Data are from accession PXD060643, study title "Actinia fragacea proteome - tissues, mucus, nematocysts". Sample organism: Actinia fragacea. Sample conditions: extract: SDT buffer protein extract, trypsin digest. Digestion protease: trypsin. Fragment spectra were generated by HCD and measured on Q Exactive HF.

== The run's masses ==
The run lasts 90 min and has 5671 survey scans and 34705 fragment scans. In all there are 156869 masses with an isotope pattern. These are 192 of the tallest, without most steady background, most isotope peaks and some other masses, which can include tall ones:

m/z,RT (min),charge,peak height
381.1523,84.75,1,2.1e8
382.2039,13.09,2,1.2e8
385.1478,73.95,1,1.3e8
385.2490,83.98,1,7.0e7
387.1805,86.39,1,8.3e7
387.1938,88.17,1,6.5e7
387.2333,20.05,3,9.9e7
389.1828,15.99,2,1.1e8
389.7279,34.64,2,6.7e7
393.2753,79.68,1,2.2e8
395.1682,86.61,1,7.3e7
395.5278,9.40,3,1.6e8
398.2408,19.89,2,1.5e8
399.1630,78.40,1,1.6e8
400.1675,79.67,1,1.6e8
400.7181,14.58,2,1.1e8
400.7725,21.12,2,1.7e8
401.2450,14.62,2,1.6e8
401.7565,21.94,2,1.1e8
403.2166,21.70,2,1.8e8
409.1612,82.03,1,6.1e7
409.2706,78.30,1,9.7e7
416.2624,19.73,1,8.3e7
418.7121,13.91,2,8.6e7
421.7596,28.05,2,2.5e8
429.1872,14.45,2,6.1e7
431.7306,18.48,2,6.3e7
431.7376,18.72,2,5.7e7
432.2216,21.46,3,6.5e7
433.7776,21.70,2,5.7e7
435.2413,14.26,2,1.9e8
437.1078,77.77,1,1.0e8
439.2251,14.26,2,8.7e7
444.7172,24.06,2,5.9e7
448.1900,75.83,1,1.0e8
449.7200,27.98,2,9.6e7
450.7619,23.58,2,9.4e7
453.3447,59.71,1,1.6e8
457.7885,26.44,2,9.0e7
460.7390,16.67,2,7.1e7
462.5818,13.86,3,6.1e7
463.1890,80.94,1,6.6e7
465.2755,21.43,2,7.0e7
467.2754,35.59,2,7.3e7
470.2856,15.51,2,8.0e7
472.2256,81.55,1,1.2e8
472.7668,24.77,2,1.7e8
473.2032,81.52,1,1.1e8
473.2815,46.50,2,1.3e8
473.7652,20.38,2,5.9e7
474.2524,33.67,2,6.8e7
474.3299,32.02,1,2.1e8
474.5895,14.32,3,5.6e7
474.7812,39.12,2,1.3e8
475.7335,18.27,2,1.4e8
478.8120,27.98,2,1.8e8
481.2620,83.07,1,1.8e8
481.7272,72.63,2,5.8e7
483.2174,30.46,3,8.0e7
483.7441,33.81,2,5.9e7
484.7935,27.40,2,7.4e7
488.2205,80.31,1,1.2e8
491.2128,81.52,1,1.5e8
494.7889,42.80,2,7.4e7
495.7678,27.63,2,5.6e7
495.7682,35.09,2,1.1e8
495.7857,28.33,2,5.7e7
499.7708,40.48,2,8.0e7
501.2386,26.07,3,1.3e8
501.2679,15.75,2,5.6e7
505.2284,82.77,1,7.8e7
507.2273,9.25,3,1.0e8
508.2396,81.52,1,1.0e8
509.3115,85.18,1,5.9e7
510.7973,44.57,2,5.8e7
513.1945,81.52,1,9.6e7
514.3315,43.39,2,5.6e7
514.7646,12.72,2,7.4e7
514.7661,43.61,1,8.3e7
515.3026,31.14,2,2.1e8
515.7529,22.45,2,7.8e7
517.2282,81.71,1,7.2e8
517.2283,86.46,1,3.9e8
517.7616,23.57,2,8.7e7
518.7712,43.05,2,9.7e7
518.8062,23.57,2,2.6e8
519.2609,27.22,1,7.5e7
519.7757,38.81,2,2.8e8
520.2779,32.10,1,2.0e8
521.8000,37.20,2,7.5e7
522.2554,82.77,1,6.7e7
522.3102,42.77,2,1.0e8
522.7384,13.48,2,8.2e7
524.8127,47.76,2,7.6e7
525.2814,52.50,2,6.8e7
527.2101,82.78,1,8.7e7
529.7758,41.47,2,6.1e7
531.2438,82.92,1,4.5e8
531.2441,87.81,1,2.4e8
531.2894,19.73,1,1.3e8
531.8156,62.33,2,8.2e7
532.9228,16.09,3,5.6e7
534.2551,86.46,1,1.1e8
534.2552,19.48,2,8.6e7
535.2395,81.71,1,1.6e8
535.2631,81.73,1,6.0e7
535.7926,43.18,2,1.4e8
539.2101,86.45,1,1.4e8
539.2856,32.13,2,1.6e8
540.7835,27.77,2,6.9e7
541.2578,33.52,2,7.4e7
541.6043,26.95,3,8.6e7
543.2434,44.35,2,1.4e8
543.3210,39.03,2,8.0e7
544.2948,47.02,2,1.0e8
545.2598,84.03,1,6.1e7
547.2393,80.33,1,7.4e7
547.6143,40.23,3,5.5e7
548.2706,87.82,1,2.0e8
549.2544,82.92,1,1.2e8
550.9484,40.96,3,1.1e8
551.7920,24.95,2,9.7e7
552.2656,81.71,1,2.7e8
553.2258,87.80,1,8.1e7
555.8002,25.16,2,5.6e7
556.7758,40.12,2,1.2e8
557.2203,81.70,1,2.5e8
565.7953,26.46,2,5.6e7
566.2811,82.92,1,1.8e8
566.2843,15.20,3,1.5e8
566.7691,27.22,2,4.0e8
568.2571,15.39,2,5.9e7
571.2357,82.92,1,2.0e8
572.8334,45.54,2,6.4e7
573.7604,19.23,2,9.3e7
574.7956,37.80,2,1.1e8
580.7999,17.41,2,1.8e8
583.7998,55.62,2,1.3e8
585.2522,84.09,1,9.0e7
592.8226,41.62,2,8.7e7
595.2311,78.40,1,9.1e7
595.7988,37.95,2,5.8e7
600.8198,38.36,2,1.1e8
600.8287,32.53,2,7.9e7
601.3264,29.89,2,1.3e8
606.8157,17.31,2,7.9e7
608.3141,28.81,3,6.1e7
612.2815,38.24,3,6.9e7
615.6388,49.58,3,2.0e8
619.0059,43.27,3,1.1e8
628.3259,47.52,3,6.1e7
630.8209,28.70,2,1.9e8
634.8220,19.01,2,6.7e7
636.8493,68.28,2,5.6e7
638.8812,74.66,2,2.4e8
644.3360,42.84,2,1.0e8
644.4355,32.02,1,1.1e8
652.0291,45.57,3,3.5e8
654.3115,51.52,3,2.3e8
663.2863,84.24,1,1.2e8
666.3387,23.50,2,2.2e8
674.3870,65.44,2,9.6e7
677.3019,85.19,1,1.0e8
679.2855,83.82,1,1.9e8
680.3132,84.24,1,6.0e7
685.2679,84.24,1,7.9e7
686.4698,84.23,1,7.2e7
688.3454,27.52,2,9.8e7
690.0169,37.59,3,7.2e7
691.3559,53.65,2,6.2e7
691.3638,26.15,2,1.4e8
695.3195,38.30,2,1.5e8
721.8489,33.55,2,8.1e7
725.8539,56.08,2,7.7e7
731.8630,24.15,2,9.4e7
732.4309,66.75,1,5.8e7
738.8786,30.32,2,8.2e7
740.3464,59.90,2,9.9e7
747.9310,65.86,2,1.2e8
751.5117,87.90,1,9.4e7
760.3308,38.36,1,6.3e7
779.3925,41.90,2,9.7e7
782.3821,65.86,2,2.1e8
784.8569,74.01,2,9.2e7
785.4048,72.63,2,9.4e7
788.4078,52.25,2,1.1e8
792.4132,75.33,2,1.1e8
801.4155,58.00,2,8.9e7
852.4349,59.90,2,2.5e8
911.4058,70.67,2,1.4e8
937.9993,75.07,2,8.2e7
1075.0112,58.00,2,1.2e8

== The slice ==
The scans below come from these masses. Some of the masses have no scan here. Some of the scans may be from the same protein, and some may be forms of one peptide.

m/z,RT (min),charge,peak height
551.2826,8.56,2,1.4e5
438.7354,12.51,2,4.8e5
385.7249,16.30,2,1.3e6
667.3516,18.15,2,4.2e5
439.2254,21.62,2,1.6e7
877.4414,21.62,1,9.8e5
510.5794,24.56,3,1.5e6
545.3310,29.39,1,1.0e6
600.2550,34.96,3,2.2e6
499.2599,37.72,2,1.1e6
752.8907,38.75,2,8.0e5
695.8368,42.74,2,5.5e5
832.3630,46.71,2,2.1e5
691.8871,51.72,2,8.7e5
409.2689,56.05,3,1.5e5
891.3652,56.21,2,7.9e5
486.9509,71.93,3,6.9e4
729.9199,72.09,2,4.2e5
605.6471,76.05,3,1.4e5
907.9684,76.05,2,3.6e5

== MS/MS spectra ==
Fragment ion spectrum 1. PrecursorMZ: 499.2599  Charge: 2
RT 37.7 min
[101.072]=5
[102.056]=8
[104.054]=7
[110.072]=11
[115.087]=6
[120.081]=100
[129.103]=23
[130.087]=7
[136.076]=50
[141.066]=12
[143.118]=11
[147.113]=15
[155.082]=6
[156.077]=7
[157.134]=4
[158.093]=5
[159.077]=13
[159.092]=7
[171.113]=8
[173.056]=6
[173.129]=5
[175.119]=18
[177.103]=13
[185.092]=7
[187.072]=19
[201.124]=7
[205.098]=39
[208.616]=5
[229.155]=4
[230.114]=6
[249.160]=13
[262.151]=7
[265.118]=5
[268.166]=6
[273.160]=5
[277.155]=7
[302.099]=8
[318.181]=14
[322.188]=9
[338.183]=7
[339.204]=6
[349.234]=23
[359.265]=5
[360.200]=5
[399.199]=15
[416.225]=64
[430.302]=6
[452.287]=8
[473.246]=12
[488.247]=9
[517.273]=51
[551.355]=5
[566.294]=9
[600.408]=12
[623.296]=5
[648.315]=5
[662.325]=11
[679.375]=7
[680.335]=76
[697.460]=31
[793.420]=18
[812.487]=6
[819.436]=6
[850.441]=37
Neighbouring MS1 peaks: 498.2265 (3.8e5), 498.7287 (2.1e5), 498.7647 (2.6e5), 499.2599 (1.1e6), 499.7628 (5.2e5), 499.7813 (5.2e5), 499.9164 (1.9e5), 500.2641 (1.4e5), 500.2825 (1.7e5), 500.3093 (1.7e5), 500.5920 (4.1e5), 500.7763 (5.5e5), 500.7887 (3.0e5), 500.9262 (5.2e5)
Peak assignments:
* 175.119 = y1
* 262.151 = y2
* 416.225 = y4
* 208.616 = y4^2
* 517.273 = y5
* 680.335 = y6
* 793.420 = y7
* 850.441 = y8
* 205.098 = b2
* 318.181 = b3
* 158.093 = y1-NH3
* 399.199 = y4-NH3
* 662.325 = y6-H2O
* 177.103 = a2
* 143.118 = internal GL-CO
* 155.082 = internal PG
* 171.113 = internal GL
* 249.160 = internal LY-CO
* 265.118 = internal YT
* 277.155 = internal LY
* 120.081 = Imm-F
* 136.076 = Imm-Y
Leading candidate: FGLYTPGSR
Assignment confidence: 0.99
Source protein: coproporphyrinogen oxidase (LOC116291989, A0A6P8HGW6, Actinia tenebrosa)

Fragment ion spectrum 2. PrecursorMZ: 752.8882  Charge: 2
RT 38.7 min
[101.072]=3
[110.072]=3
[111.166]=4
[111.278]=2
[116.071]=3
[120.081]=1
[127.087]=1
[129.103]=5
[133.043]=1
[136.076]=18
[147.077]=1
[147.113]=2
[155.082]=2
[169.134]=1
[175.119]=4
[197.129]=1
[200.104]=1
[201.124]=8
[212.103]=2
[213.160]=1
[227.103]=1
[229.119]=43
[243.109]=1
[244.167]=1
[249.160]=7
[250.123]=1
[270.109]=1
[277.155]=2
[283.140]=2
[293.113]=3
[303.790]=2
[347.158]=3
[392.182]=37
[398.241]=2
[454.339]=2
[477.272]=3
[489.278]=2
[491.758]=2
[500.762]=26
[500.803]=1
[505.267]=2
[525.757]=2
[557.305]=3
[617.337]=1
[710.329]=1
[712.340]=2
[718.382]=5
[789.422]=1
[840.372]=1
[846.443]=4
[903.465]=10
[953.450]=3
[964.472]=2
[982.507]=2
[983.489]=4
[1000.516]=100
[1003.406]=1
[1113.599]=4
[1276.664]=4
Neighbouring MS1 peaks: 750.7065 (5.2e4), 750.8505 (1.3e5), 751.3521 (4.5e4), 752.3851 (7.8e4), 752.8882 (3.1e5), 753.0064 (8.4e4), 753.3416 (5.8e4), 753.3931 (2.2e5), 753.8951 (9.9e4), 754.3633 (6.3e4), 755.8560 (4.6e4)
Peak assignments:
* 175.119 = y1
* 489.278 = y4
* 617.337 = y5
* 718.382 = y6
* 789.422 = y7
* 846.443 = y8
* 903.465 = y9
* 1000.516 = y10
* 500.762 = y10^2
* 1113.599 = y11
* 557.305 = y11^2
* 1276.664 = y12
* 229.119 = b2
* 392.182 = b3
* 505.267 = b4
* 982.507 = y10-H2O
* 983.489 = y10-NH3
* 491.758 = y10-H2O^2
* 201.124 = a2
* 477.272 = a4
* 127.087 = internal PG-CO
* 155.082 = internal PG
* 212.103 = internal PGG
* 243.109 = internal QN
* 249.160 = internal YL-CO
* 277.155 = internal YL
* 283.140 = internal PGGA
* 293.113 = internal EY
* 101.072 = Imm-Q
* 136.076 = Imm-Y
Leading candidate: VEYLPGGATQNSLR
Assignment confidence: 0.90
Source protein: Adenosine kinase (LOC116298541, A0A6P8IBL1, Actinia tenebrosa)

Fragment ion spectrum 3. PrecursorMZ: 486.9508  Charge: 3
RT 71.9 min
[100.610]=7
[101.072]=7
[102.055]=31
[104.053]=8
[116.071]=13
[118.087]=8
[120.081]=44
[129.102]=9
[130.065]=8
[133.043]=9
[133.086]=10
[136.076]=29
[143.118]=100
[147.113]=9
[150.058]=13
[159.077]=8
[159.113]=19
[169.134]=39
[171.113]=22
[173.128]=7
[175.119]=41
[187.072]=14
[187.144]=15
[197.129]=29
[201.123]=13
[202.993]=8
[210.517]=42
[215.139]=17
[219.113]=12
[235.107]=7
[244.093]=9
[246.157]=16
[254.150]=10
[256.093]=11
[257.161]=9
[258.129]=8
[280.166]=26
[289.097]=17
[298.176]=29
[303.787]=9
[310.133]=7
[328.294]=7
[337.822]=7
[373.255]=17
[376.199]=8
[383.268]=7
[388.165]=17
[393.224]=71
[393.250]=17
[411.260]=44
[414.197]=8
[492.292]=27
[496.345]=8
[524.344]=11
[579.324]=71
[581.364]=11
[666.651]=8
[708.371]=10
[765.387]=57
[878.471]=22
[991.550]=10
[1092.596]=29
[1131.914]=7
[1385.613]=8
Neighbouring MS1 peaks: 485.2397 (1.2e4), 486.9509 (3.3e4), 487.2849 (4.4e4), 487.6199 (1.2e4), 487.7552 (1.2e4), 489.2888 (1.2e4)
Peak assignments:
* 175.119 = y1
* 246.157 = y2
* 393.224 = y3
* 492.292 = y4
* 579.324 = y5
* 708.371 = y6
* 765.387 = y7
* 878.471 = y8
* 991.550 = y9
* 1092.596 = y10
* 171.113 = b2
* 581.364 = b6
* 376.199 = y3-NH3
* 143.118 = a2
* 159.077 = internal GE-CO
* 169.134 = internal PV-CO
* 173.128 = internal VT-CO
* 187.072 = internal GE
* 187.144 = internal TL-CO
* 197.129 = internal PV
* 201.123 = internal VT
* 215.139 = internal TL
* 219.113 = internal FA
* 280.166 = internal PVT-H2O
* 298.176 = internal PVT
* 411.260 = internal IPVT
* 524.344 = internal PVTLI
* 102.055 = Imm-E
* 120.081 = Imm-F
Leading candidate: GIPVTLIGESVFAR
Assignment confidence: 0.99
Source protein: 6-phosphogluconate dehydrogenase, decarboxylating (LOC116298045, A0A6P8IBN0, Actinia tenebrosa)

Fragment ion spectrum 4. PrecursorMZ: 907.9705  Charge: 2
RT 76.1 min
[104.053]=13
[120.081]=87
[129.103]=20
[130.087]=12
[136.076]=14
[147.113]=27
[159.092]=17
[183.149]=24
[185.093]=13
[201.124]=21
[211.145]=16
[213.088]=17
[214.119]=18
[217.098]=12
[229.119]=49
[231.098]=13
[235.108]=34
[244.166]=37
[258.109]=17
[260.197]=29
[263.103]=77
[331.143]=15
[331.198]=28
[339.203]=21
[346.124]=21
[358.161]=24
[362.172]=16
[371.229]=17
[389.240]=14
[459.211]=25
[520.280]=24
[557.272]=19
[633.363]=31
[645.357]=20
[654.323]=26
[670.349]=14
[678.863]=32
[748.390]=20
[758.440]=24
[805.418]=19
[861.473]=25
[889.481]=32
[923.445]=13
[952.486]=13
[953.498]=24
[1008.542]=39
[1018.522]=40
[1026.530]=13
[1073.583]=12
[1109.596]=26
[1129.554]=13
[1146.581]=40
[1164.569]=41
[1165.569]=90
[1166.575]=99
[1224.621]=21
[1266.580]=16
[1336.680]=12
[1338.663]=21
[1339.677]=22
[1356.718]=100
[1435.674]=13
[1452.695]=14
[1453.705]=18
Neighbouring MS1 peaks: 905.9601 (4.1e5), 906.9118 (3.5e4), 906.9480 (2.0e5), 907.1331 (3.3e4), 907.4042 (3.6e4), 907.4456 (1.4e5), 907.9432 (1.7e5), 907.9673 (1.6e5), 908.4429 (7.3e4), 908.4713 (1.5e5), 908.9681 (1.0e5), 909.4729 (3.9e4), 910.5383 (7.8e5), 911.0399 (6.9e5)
Peak assignments:
* 147.113 = y1
* 244.166 = y2
* 331.198 = y3
* 645.357 = y6
* 758.440 = y7
* 889.481 = y8
* 1018.522 = y9
* 1146.581 = y10
* 1356.718 = y12
* 678.863 = y12^2
* 229.119 = b2
* 358.161 = b3
* 459.211 = b4
* 129.103 = y1-H2O
* 130.087 = y1-NH3
* 1129.554 = y10-NH3
* 670.349 = y12-NH3^2
* 201.124 = a2
* 339.203 = internal PLQ
* 346.124 = internal DET
* 104.053 = Imm-M
Leading candidate: LDETPLQEMLSNLSPK
Assignment confidence: 0.99
Source protein: glutamate carboxypeptidase II (LOC116292985, A0A6P8HIJ9, Actinia tenebrosa)

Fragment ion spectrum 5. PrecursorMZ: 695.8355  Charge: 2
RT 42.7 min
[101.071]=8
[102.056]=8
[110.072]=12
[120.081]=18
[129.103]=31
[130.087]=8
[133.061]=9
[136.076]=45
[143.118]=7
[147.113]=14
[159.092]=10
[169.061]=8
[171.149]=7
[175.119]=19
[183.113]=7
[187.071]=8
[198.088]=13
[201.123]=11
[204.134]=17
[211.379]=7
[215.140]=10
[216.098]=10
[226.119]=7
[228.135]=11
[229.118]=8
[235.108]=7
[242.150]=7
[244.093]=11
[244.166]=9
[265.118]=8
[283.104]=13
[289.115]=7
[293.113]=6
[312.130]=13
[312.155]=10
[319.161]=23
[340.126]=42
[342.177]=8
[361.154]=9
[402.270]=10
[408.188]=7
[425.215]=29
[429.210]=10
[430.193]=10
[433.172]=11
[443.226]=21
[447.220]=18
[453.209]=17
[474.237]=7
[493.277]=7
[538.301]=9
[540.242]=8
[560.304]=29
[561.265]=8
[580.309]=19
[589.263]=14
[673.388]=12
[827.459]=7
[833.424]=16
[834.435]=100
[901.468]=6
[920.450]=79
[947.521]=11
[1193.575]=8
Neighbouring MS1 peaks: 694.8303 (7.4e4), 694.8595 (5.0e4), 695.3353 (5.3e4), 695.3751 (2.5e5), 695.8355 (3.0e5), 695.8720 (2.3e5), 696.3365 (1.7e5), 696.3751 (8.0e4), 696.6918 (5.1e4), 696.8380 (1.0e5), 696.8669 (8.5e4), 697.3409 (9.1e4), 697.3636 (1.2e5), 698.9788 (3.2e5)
Peak assignments:
* 147.113 = y1
* 204.134 = y2
* 319.161 = y3
* 447.220 = y4
* 560.304 = y5
* 833.424 = y7
* 920.450 = y8
* 187.071 = b2
* 244.093 = b3
* 129.103 = y1-H2O
* 130.087 = y1-NH3
* 429.210 = y4-H2O
* 430.193 = y4-NH3
* 169.061 = b2-H2O
* 283.104 = b4-H2O
* 340.126 = b5-H2O
* 453.209 = b6-H2O
* 540.242 = b7-H2O
* 102.056 = a1
* 216.098 = a3
* 228.135 = internal GGI
* 361.154 = internal SC[Propionamide]V
* 474.237 = internal ISC[Propionamide]V
* 101.071 = Imm-Q
Leading candidate: EGGGGISC[Propionamide]VLQDGK
Assignment confidence: 0.75
Source protein: coproporphyrinogen oxidase (LOC116291989, A0A6P8HGW6, Actinia tenebrosa), if the peptide is right

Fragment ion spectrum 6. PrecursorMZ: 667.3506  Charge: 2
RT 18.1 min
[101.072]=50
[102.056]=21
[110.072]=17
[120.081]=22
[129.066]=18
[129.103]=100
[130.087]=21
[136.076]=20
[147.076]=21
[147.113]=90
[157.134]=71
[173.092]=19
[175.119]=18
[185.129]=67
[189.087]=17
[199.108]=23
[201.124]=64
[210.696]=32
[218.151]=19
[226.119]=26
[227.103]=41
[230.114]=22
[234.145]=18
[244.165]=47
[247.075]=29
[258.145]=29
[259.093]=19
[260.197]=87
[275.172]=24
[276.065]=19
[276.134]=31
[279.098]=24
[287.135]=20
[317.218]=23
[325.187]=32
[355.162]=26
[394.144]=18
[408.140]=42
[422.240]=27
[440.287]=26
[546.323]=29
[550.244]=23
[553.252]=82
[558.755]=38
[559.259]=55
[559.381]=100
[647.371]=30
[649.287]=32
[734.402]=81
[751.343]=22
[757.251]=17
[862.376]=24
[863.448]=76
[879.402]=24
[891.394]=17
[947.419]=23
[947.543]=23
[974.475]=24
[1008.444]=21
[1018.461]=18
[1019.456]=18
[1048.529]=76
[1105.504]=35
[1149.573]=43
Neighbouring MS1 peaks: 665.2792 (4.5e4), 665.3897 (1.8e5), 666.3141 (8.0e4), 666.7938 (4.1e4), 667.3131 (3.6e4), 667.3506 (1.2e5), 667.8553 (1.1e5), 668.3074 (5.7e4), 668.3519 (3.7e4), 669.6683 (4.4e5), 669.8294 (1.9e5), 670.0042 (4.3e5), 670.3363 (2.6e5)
Peak assignments:
* 147.113 = y1
* 260.197 = y2
* 317.218 = y3
* 546.323 = y5
* 647.371 = y6
* 734.402 = y7
* 863.448 = y8
* 1048.529 = y10
* 1149.573 = y11
* 185.129 = b2
* 129.103 = y1-H2O
* 130.087 = y1-NH3
* 974.475 = y9-NH3
* 325.187 = b4-H2O
* 157.134 = a2
* 230.114 = internal ATG
* 287.135 = internal TGQ
* 101.072 = Imm-Q
* 102.056 = Imm-E
Leading candidate: LATGQESTTQGLK
Assignment confidence: 0.99
Source protein: Uncharacterized protein LOC116290232 (LOC116290232, A0A6P8H9G2, Actinia tenebrosa)

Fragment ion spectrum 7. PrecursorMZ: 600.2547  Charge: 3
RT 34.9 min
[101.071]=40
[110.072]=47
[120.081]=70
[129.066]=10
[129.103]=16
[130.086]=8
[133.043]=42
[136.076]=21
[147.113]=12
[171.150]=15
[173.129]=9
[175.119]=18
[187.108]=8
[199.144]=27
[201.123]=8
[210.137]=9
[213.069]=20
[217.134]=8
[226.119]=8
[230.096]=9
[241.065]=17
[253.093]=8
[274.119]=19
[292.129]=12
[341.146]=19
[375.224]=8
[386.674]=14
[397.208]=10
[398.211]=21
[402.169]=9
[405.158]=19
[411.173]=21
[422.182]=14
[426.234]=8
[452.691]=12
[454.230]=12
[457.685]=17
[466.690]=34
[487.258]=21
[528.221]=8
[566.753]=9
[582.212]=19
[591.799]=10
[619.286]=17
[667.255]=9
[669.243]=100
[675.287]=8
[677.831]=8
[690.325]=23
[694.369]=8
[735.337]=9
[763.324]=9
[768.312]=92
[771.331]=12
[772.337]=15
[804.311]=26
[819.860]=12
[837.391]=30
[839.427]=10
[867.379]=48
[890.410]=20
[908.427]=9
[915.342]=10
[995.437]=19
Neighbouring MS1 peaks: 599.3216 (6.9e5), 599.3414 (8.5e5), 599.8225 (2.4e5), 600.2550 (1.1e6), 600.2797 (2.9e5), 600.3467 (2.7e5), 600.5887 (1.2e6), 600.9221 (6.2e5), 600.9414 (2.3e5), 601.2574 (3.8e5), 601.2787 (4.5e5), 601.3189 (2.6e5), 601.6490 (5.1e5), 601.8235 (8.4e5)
Peak assignments:
* 175.119 = y1
* 422.182 = y3
* 582.212 = y4
* 669.243 = y5
* 768.312 = y6
* 867.379 = y7
* 995.437 = y8
* 566.753 = y9^2
* 771.331 = y12^2
* 819.860 = y13^2
* 405.158 = b3
* 667.255 = b5
* 804.311 = b6
* 466.690 = b7^2
* 915.342 = b7-NH3
* 457.685 = b7-H2O^2
* 133.043 = a1
* 230.096 = a2
* 171.150 = internal VV-CO
* 187.108 = internal VS
* 199.144 = internal VV
* 253.093 = internal DH
* 528.221 = internal FDHQ
* 772.337 = internal PFFDHQ
* 101.071 = Imm-Q
* 110.072 = Imm-H
* 120.081 = Imm-F
Leading candidate: C[Carbamidomethyl]PFFDHQVVSC[Carbamidomethyl]SC[Carbamidomethyl]R
Assignment confidence: 0.99
Source protein: Macrophage scavenger receptor types I and II-like (LOC116295359, A0A6P8HUD5, Actinia tenebrosa)

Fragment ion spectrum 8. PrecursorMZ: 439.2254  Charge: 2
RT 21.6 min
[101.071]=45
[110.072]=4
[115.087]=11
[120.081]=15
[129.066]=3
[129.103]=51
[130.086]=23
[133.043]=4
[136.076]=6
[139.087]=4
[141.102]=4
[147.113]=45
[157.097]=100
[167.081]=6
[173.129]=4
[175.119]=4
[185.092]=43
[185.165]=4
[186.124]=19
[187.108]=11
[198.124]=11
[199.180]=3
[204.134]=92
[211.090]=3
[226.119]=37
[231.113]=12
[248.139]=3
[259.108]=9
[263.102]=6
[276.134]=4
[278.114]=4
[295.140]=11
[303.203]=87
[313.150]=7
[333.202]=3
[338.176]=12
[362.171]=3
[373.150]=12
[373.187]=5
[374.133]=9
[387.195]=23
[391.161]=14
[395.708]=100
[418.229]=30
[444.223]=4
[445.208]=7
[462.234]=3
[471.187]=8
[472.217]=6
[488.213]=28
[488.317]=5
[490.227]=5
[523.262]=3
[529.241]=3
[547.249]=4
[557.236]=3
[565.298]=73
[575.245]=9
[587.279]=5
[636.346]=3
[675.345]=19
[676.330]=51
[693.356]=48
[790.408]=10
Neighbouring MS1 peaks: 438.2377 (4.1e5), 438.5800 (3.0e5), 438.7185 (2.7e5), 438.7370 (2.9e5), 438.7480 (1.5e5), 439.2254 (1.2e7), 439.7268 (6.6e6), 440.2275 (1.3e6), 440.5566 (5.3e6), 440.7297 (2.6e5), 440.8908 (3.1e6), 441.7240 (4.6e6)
Peak assignments:
* 147.113 = y1
* 204.134 = y2
* 303.203 = y3
* 418.229 = y4
* 565.298 = y5
* 693.356 = y6
* 790.408 = y7
* 395.708 = y7^2
* 185.092 = b2
* 313.150 = b3
* 575.245 = b5
* 129.103 = y1-H2O
* 130.086 = y1-NH3
* 186.124 = y2-H2O
* 187.108 = y2-NH3
* 675.345 = y6-H2O
* 676.330 = y6-NH3
* 338.176 = y6-H2O^2
* 387.195 = y7-NH3^2
* 167.081 = b2-H2O
* 295.140 = b3-H2O
* 557.236 = b5-H2O
* 157.097 = a2
* 547.249 = a5
* 198.124 = internal PQ-CO
* 226.119 = internal PQ
* 248.139 = internal QF-CO
* 263.102 = internal FD
* 276.134 = internal QF
* 362.171 = internal FDV
* 373.187 = internal PQF
* 391.161 = internal QFD
* 488.213 = internal PQFD
* 490.227 = internal QFDV
* 587.279 = internal PQFDV
* 101.071 = Imm-Q
* 120.081 = Imm-F
Leading candidate: SPQFDVGK
Assignment confidence: 0.99
Source protein: Uncharacterized protein LOC116290232 (LOC116290232, A0A6P8H9G2, Actinia tenebrosa)

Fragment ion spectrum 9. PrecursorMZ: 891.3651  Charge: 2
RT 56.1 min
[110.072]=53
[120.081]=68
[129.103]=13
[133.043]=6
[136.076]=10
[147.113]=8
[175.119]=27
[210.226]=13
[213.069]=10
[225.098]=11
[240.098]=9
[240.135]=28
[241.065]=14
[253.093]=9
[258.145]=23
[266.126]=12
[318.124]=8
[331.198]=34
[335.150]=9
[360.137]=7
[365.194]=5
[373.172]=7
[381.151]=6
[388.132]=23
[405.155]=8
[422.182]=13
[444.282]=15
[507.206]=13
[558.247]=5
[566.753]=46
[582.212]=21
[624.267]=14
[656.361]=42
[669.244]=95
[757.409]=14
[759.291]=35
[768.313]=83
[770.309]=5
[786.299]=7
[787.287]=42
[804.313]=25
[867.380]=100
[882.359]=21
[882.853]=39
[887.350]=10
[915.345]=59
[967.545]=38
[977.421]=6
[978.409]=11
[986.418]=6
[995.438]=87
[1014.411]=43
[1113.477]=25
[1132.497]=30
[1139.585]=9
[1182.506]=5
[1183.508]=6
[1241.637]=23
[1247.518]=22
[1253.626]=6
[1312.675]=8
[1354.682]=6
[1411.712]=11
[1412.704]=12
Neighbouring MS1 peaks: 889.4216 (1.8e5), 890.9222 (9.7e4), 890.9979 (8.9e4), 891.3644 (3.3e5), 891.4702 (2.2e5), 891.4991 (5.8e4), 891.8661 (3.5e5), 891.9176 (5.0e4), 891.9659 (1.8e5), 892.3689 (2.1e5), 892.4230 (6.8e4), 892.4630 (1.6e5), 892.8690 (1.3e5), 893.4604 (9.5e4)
Relative to scan 7, this peptide measures about 17.03 Da lighter. Recurring here: that scan's y1, y3, y4, y5, y6, y7, y8 and y9^2. Moved by the same mass: that scan's b3 to 388.132, b6 to 787.287.
Peak assignments:
* 175.119 = y1
* 335.150 = y2
* 422.182 = y3
* 582.212 = y4
* 669.244 = y5
* 768.313 = y6
* 867.380 = y7
* 995.438 = y8
* 1132.497 = y9
* 566.753 = y9^2
* 1247.518 = y10
* 624.267 = y10^2
* 241.065 = b2
* 388.132 = b3
* 787.287 = b6
* 915.345 = b7
* 1014.411 = b8
* 1113.477 = b9
* 804.313 = b13^2
* 318.124 = y2-NH3
* 405.155 = y3-NH3
* 977.421 = y8-H2O
* 978.409 = y8-NH3
* 1182.506 = b10-H2O
* 213.069 = a2
* 360.137 = a3
* 759.291 = a6
* 887.350 = a7
* 986.418 = a8
* 882.359 = prec-H2O^2
* 882.853 = prec-NH3^2
* 225.098 = internal DH-CO
* 253.093 = internal DH
* 266.126 = internal HQ
* 365.194 = internal HQV
* 381.151 = internal DHQ
* 110.072 = Imm-H
* 120.081 = Imm-F
* 133.043 = Imm-C(cam)
* 1183.508 = b10-H2O+i
Leading candidate: C[Pyro-carbamidomethyl]PFFDHQVVSC[Carbamidomethyl]SC[Carbamidomethyl]R
Assignment confidence: 0.75
Source protein: Macrophage scavenger receptor types I and II-like (LOC116295359, A0A6P8HUD5, Actinia tenebrosa), if the peptide is right

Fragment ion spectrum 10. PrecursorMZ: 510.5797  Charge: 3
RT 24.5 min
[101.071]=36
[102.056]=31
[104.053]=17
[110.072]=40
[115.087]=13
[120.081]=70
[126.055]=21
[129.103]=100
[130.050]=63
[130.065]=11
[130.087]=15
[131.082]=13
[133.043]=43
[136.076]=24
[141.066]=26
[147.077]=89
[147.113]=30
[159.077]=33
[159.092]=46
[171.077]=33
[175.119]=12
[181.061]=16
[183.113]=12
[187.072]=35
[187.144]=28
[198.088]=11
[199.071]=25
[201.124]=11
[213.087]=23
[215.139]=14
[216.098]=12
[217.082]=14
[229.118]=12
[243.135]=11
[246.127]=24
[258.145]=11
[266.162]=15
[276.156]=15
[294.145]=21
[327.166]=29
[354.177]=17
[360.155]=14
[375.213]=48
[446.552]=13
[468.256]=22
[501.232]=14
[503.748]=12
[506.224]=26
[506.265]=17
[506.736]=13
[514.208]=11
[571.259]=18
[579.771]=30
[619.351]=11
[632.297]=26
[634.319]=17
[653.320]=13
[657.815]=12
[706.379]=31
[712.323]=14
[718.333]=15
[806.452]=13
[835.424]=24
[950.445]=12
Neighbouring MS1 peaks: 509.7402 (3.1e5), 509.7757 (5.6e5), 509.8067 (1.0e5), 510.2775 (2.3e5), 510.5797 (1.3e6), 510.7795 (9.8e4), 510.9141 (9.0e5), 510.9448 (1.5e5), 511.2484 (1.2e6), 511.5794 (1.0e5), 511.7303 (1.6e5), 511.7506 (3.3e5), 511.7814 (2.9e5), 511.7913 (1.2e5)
Peak assignments:
* 147.077 = y1
* 294.145 = y2
* 506.224 = y4
* 634.319 = y5
* 579.771 = y9^2
* 657.815 = y11^2
* 216.098 = b2
* 130.050 = y1-NH3
* 571.259 = y9-NH3^2
* 198.088 = b2-H2O
* 199.071 = b2-NH3
* 354.177 = b4-H2O
* 514.208 = b5-H2O
* 503.748 = b9-H2O^2
* 101.071 = a1
* 360.155 = internal PDF
* 110.072 = Imm-H
* 120.081 = Imm-F
* 133.043 = Imm-C(cam)
Leading candidate: QSGVC[Carbamidomethyl]LNHKPDFQ
Assignment confidence: 0.99
Source protein: Adenosine kinase (LOC116298541, A0A6P8IBL1, Actinia tenebrosa)

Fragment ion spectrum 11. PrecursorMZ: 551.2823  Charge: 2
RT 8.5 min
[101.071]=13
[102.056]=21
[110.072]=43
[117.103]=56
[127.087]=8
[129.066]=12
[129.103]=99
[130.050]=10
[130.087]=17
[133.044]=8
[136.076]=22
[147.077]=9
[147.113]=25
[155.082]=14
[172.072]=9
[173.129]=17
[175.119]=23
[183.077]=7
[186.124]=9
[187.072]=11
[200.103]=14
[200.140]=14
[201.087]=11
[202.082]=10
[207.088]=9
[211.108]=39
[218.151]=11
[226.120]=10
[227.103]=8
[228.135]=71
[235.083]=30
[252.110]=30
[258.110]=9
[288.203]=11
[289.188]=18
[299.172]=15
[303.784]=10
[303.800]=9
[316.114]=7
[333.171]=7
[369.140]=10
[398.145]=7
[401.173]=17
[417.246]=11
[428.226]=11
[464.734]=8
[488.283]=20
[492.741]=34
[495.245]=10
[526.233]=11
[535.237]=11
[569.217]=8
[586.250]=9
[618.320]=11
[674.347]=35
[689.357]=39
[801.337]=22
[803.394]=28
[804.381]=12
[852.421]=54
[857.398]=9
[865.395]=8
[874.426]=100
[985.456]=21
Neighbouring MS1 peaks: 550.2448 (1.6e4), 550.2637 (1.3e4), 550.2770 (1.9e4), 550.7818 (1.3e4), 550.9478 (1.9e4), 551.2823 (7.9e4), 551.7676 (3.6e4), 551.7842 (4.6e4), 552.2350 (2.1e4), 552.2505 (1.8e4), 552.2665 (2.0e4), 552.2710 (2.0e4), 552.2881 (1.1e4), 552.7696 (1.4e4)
Peak assignments:
* 147.113 = y1
* 218.151 = y2
* 289.188 = y3
* 417.246 = y4
* 488.283 = y5
* 674.347 = y7
* 803.394 = y8
* 874.426 = y9
* 228.135 = b2
* 299.172 = b3
* 129.103 = y1-H2O
* 130.087 = y1-NH3
* 857.398 = y9-NH3
* 985.456 = y10-NH3
* 492.741 = y10-H2O^2
* 211.108 = b2-NH3
* 200.140 = a2
* 258.110 = internal AEG
* 316.114 = internal EGE
* 101.071 = Imm-Q
* 102.056 = Imm-E
Leading candidate: VQAEGEAQAAK
Assignment confidence: 0.99
Source protein: Prohibitin (LOC116300145, A0A6P8IE11, Actinia tenebrosa)

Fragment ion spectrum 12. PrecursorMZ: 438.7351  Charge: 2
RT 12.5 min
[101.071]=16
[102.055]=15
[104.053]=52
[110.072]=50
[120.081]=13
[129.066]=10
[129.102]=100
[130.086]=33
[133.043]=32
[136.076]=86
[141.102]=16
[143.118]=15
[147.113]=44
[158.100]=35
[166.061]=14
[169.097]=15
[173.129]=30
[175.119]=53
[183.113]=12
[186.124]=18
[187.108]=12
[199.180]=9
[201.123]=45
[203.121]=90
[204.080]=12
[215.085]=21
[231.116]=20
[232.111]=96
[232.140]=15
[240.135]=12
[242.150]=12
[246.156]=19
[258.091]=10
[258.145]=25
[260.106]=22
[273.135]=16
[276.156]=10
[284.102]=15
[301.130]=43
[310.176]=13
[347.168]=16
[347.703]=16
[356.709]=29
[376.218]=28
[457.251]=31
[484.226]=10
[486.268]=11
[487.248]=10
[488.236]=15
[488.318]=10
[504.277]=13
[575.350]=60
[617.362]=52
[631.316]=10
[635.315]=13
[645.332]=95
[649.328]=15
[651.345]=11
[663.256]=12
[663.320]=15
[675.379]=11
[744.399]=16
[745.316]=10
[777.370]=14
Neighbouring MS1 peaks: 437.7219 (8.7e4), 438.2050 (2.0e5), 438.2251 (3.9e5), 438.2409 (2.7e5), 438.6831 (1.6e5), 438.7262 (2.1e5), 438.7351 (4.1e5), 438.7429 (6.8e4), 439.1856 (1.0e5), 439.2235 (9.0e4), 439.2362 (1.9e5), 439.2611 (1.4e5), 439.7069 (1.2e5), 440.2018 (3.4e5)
Peak assignments:
* 147.113 = y1
* 376.218 = y3
* 504.277 = y4
* 617.362 = y5
* 260.106 = b2
* 129.102 = y1-H2O
* 130.086 = y1-NH3
* 258.145 = y2-NH3
* 486.268 = y4-H2O
* 487.248 = y4-NH3
* 484.226 = b4-NH3
* 133.043 = a1
* 232.111 = a2
* 101.071 = Imm-Q
Leading candidate: C[Carbamidomethyl]VIQTQK
Assignment confidence: 0.98
Source protein: Mitochondrial import receptor subunit TOM40 homolog (LOC116307534, A0A6P8JA22, Actinia tenebrosa)

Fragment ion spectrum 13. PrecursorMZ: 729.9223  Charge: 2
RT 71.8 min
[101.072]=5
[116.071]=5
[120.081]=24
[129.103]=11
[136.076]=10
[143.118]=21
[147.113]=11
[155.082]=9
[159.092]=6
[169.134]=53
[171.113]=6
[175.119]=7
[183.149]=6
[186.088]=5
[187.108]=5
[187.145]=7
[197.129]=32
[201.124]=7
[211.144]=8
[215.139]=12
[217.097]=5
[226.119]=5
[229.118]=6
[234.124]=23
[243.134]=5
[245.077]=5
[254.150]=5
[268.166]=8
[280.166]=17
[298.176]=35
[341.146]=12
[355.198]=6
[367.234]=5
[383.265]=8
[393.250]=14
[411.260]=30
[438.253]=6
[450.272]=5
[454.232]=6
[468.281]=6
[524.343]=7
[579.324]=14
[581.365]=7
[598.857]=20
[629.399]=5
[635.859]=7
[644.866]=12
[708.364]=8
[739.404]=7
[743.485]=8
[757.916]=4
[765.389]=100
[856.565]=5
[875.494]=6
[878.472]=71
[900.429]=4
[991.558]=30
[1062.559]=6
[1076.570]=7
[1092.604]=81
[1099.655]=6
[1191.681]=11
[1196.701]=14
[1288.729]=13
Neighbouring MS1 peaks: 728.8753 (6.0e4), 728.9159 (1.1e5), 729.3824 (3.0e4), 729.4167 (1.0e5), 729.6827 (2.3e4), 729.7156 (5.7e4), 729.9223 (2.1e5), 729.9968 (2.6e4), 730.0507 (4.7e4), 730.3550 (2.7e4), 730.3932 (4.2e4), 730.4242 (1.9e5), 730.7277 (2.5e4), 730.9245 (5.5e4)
The same neutral mass as scan 3, at another charge and at about the same time. Shared peaks include that scan's b6, y1, y5, y6, y7, y8, y9 and y10.
Peak assignments:
* 175.119 = y1
* 579.324 = y5
* 708.364 = y6
* 765.389 = y7
* 878.472 = y8
* 991.558 = y9
* 1092.604 = y10
* 1191.681 = y11
* 1288.729 = y12
* 644.866 = y12^2
* 171.113 = b2
* 268.166 = b3
* 367.234 = b4
* 468.281 = b5
* 581.365 = b6
* 635.859 = y12-H2O^2
* 450.272 = b5-H2O
* 143.118 = a2
* 169.134 = internal PV-CO
* 183.149 = internal IP-CO
* 187.108 = internal SV
* 187.145 = internal TL-CO
* 197.129 = internal PV
* 201.124 = internal VT
* 211.144 = internal IP
* 215.139 = internal TL
* 280.166 = internal PVT-H2O
* 298.176 = internal PVT
* 411.260 = internal IPVT
* 524.343 = internal PVTLI
* 120.081 = Imm-F
Leading candidate: GIPVTLIGESVFAR
Assignment confidence: 0.99
Source protein: 6-phosphogluconate dehydrogenase, decarboxylating (LOC116298045, A0A6P8IBN0, Actinia tenebrosa)

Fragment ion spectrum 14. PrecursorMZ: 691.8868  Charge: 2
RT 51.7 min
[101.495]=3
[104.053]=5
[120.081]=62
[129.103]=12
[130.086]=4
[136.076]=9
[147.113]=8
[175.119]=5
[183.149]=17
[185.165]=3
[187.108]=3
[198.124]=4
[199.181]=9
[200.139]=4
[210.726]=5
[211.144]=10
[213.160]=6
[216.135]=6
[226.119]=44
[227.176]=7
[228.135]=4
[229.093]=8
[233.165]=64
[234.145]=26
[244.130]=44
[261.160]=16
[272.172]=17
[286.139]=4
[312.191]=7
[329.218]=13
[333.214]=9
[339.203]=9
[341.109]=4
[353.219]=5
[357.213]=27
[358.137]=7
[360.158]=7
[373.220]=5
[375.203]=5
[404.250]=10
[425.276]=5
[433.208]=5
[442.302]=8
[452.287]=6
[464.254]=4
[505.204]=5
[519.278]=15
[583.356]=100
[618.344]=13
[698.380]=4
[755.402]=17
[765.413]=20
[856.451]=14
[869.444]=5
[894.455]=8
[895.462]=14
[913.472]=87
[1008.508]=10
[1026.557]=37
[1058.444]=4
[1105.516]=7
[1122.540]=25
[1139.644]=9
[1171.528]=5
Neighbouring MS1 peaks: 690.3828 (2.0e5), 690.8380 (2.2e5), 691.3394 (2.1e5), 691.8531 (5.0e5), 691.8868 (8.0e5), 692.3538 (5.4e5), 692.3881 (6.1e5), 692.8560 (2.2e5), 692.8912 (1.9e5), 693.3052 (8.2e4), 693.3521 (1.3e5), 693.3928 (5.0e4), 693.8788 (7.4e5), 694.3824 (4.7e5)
Peak assignments:
* 175.119 = y1
* 272.172 = y2
* 373.220 = y3
* 583.356 = y5
* 698.380 = y6
* 755.402 = y7
* 856.451 = y8
* 913.472 = y9
* 1026.557 = y10
* 1139.644 = y11
* 244.130 = b3
* 357.213 = b4
* 895.462 = y9-H2O
* 226.119 = b3-H2O
* 339.203 = b4-H2O
* 452.287 = b5-H2O
* 216.135 = a3
* 329.218 = a4
* 183.149 = internal PL-CO
* 185.165 = internal VL-CO
* 187.108 = internal SV
* 199.181 = internal LL-CO
* 211.144 = internal PL
* 213.160 = internal VL
* 227.176 = internal LL
* 312.191 = internal PLT
Leading candidate: GSVLLGTGDPLTPR
Assignment confidence: 0.99
Source protein: glutamate carboxypeptidase II (LOC116292985, A0A6P8HIJ9, Actinia tenebrosa)

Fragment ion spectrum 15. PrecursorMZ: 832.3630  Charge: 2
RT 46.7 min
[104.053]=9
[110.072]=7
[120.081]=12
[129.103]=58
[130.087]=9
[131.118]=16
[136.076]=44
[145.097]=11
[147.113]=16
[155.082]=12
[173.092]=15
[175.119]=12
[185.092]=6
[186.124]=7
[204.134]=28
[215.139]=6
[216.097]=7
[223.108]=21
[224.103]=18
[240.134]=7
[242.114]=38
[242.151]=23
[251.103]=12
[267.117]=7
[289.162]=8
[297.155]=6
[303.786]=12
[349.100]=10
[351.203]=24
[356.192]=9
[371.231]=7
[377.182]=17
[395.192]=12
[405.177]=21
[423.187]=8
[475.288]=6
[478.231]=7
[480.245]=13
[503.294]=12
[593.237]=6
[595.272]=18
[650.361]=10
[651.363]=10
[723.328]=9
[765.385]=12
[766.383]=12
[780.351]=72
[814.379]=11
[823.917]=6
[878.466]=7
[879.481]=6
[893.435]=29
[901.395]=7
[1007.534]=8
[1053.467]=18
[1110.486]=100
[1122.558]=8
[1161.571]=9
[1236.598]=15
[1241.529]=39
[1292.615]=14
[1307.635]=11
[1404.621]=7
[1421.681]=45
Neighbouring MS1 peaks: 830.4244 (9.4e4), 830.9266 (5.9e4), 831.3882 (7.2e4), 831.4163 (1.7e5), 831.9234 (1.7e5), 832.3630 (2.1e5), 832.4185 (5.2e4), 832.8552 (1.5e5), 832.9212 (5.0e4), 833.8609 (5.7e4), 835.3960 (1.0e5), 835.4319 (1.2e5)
Peak assignments:
* 147.113 = y1
* 204.134 = y2
* 351.203 = y3
* 480.245 = y4
* 595.272 = y5
* 723.328 = y6
* 780.351 = y7
* 893.435 = y8
* 1053.467 = y9
* 1110.486 = y10
* 1241.529 = y11
* 173.092 = b2
* 423.187 = b4
* 129.103 = y1-H2O
* 130.087 = y1-NH3
* 186.124 = y2-H2O
* 155.082 = b2-H2O
* 242.114 = b3-H2O
* 405.177 = b4-H2O
* 593.237 = b6-H2O
* 145.097 = a2
* 395.192 = a4
* 223.108 = internal SY-CO
* 251.103 = internal SY
* 349.100 = internal MGC[Carbamidomethyl]
* 104.053 = Imm-M
* 120.081 = Imm-F
* 136.076 = Imm-Y
Leading candidate: ATSYMGC[Carbamidomethyl]IGQDEFGK
Assignment confidence: 0.99
Source protein: Adenosine kinase (LOC116298541, A0A6P8IBL1, Actinia tenebrosa)

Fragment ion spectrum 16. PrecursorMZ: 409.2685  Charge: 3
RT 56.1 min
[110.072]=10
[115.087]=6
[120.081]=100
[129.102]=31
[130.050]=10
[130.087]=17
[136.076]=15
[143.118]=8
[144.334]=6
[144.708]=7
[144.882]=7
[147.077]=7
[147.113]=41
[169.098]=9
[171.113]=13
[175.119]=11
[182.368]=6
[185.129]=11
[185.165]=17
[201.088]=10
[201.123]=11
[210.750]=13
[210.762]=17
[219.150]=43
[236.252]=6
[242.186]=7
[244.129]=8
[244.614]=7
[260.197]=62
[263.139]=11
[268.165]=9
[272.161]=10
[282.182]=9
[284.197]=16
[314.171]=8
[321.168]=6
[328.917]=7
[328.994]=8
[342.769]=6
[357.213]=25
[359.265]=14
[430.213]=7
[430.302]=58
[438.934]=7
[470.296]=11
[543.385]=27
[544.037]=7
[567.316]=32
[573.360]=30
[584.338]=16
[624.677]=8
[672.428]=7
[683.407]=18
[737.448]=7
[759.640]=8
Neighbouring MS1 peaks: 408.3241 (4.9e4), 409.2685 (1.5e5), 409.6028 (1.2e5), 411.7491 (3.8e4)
Peak assignments: none
Leading candidate: not identified

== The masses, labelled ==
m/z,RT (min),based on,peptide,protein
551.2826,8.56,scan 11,VQAEGEAQAAK,Prohibitin (A0A6P8IE11)
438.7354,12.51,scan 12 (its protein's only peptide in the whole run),C[Carbamidomethyl]VIQTQK,Mitochondrial import receptor subunit TOM40 homolog (A0A6P8JA22) (rests on one peptide)
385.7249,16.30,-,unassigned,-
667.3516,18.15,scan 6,LATGQESTTQGLK,Uncharacterized protein LOC116290232 (A0A6P8H9G2)
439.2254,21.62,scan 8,SPQFDVGK,Uncharacterized protein LOC116290232 (A0A6P8H9G2)
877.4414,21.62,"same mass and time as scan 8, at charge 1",SPQFDVGK,Uncharacterized protein LOC116290232 (A0A6P8H9G2)
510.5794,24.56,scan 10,QSGVC[Carbamidomethyl]LNHKPDFQ,Adenosine kinase (A0A6P8IBL1)
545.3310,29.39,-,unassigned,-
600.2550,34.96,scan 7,C[Carbamidomethyl]PFFDHQVVSC[Carbamidomethyl]SC[Carbamidomethyl]R,Macrophage scavenger receptor types I and II-like (A0A6P8HUD5)
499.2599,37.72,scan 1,FGLYTPGSR,coproporphyrinogen oxidase (A0A6P8HGW6)
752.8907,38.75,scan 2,VEYLPGGATQNSLR,Adenosine kinase (A0A6P8IBL1)
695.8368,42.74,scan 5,EGGGGISC[Propionamide]VLQDGK (uncertain),"coproporphyrinogen oxidase (A0A6P8HGW6), if the peptide is right"
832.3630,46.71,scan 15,ATSYMGC[Carbamidomethyl]IGQDEFGK,Adenosine kinase (A0A6P8IBL1)
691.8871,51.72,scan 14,GSVLLGTGDPLTPR,glutamate carboxypeptidase II (A0A6P8HIJ9)
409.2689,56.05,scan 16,unassigned,-
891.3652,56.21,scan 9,C[Pyro-carbamidomethyl]PFFDHQVVSC[Carbamidomethyl]SC[Carbamidomethyl]R (uncertain),"Macrophage scavenger receptor types I and II-like (A0A6P8HUD5), if the peptide is right"
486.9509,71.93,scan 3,GIPVTLIGESVFAR,"6-phosphogluconate dehydrogenase, decarboxylating (A0A6P8IBN0)"
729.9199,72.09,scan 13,GIPVTLIGESVFAR,"6-phosphogluconate dehydrogenase, decarboxylating (A0A6P8IBN0)"
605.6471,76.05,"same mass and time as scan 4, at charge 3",LDETPLQEMLSNLSPK,glutamate carboxypeptidase II (A0A6P8HIJ9)
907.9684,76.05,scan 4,LDETPLQEMLSNLSPK,glutamate carboxypeptidase II (A0A6P8HIJ9)

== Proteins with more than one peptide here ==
- Scans 2, 10 and 15: 3 peptides of Adenosine kinase (LOC116298541, A0A6P8IBL1, Actinia tenebrosa). These scans cover residues 66-79, 90-104 and 339-351 of its 351 residues.
- Scans 4 and 14: 2 peptides of glutamate carboxypeptidase II (LOC116292985, A0A6P8HIJ9, Actinia tenebrosa). These scans cover residues 78-93 and 281-294 of its 760 residues.
- Scans 6 and 8: 2 peptides of Uncharacterized protein LOC116290232 (LOC116290232, A0A6P8H9G2, Actinia tenebrosa). These scans cover residues 110-117 and 124-136 of its 236 residues.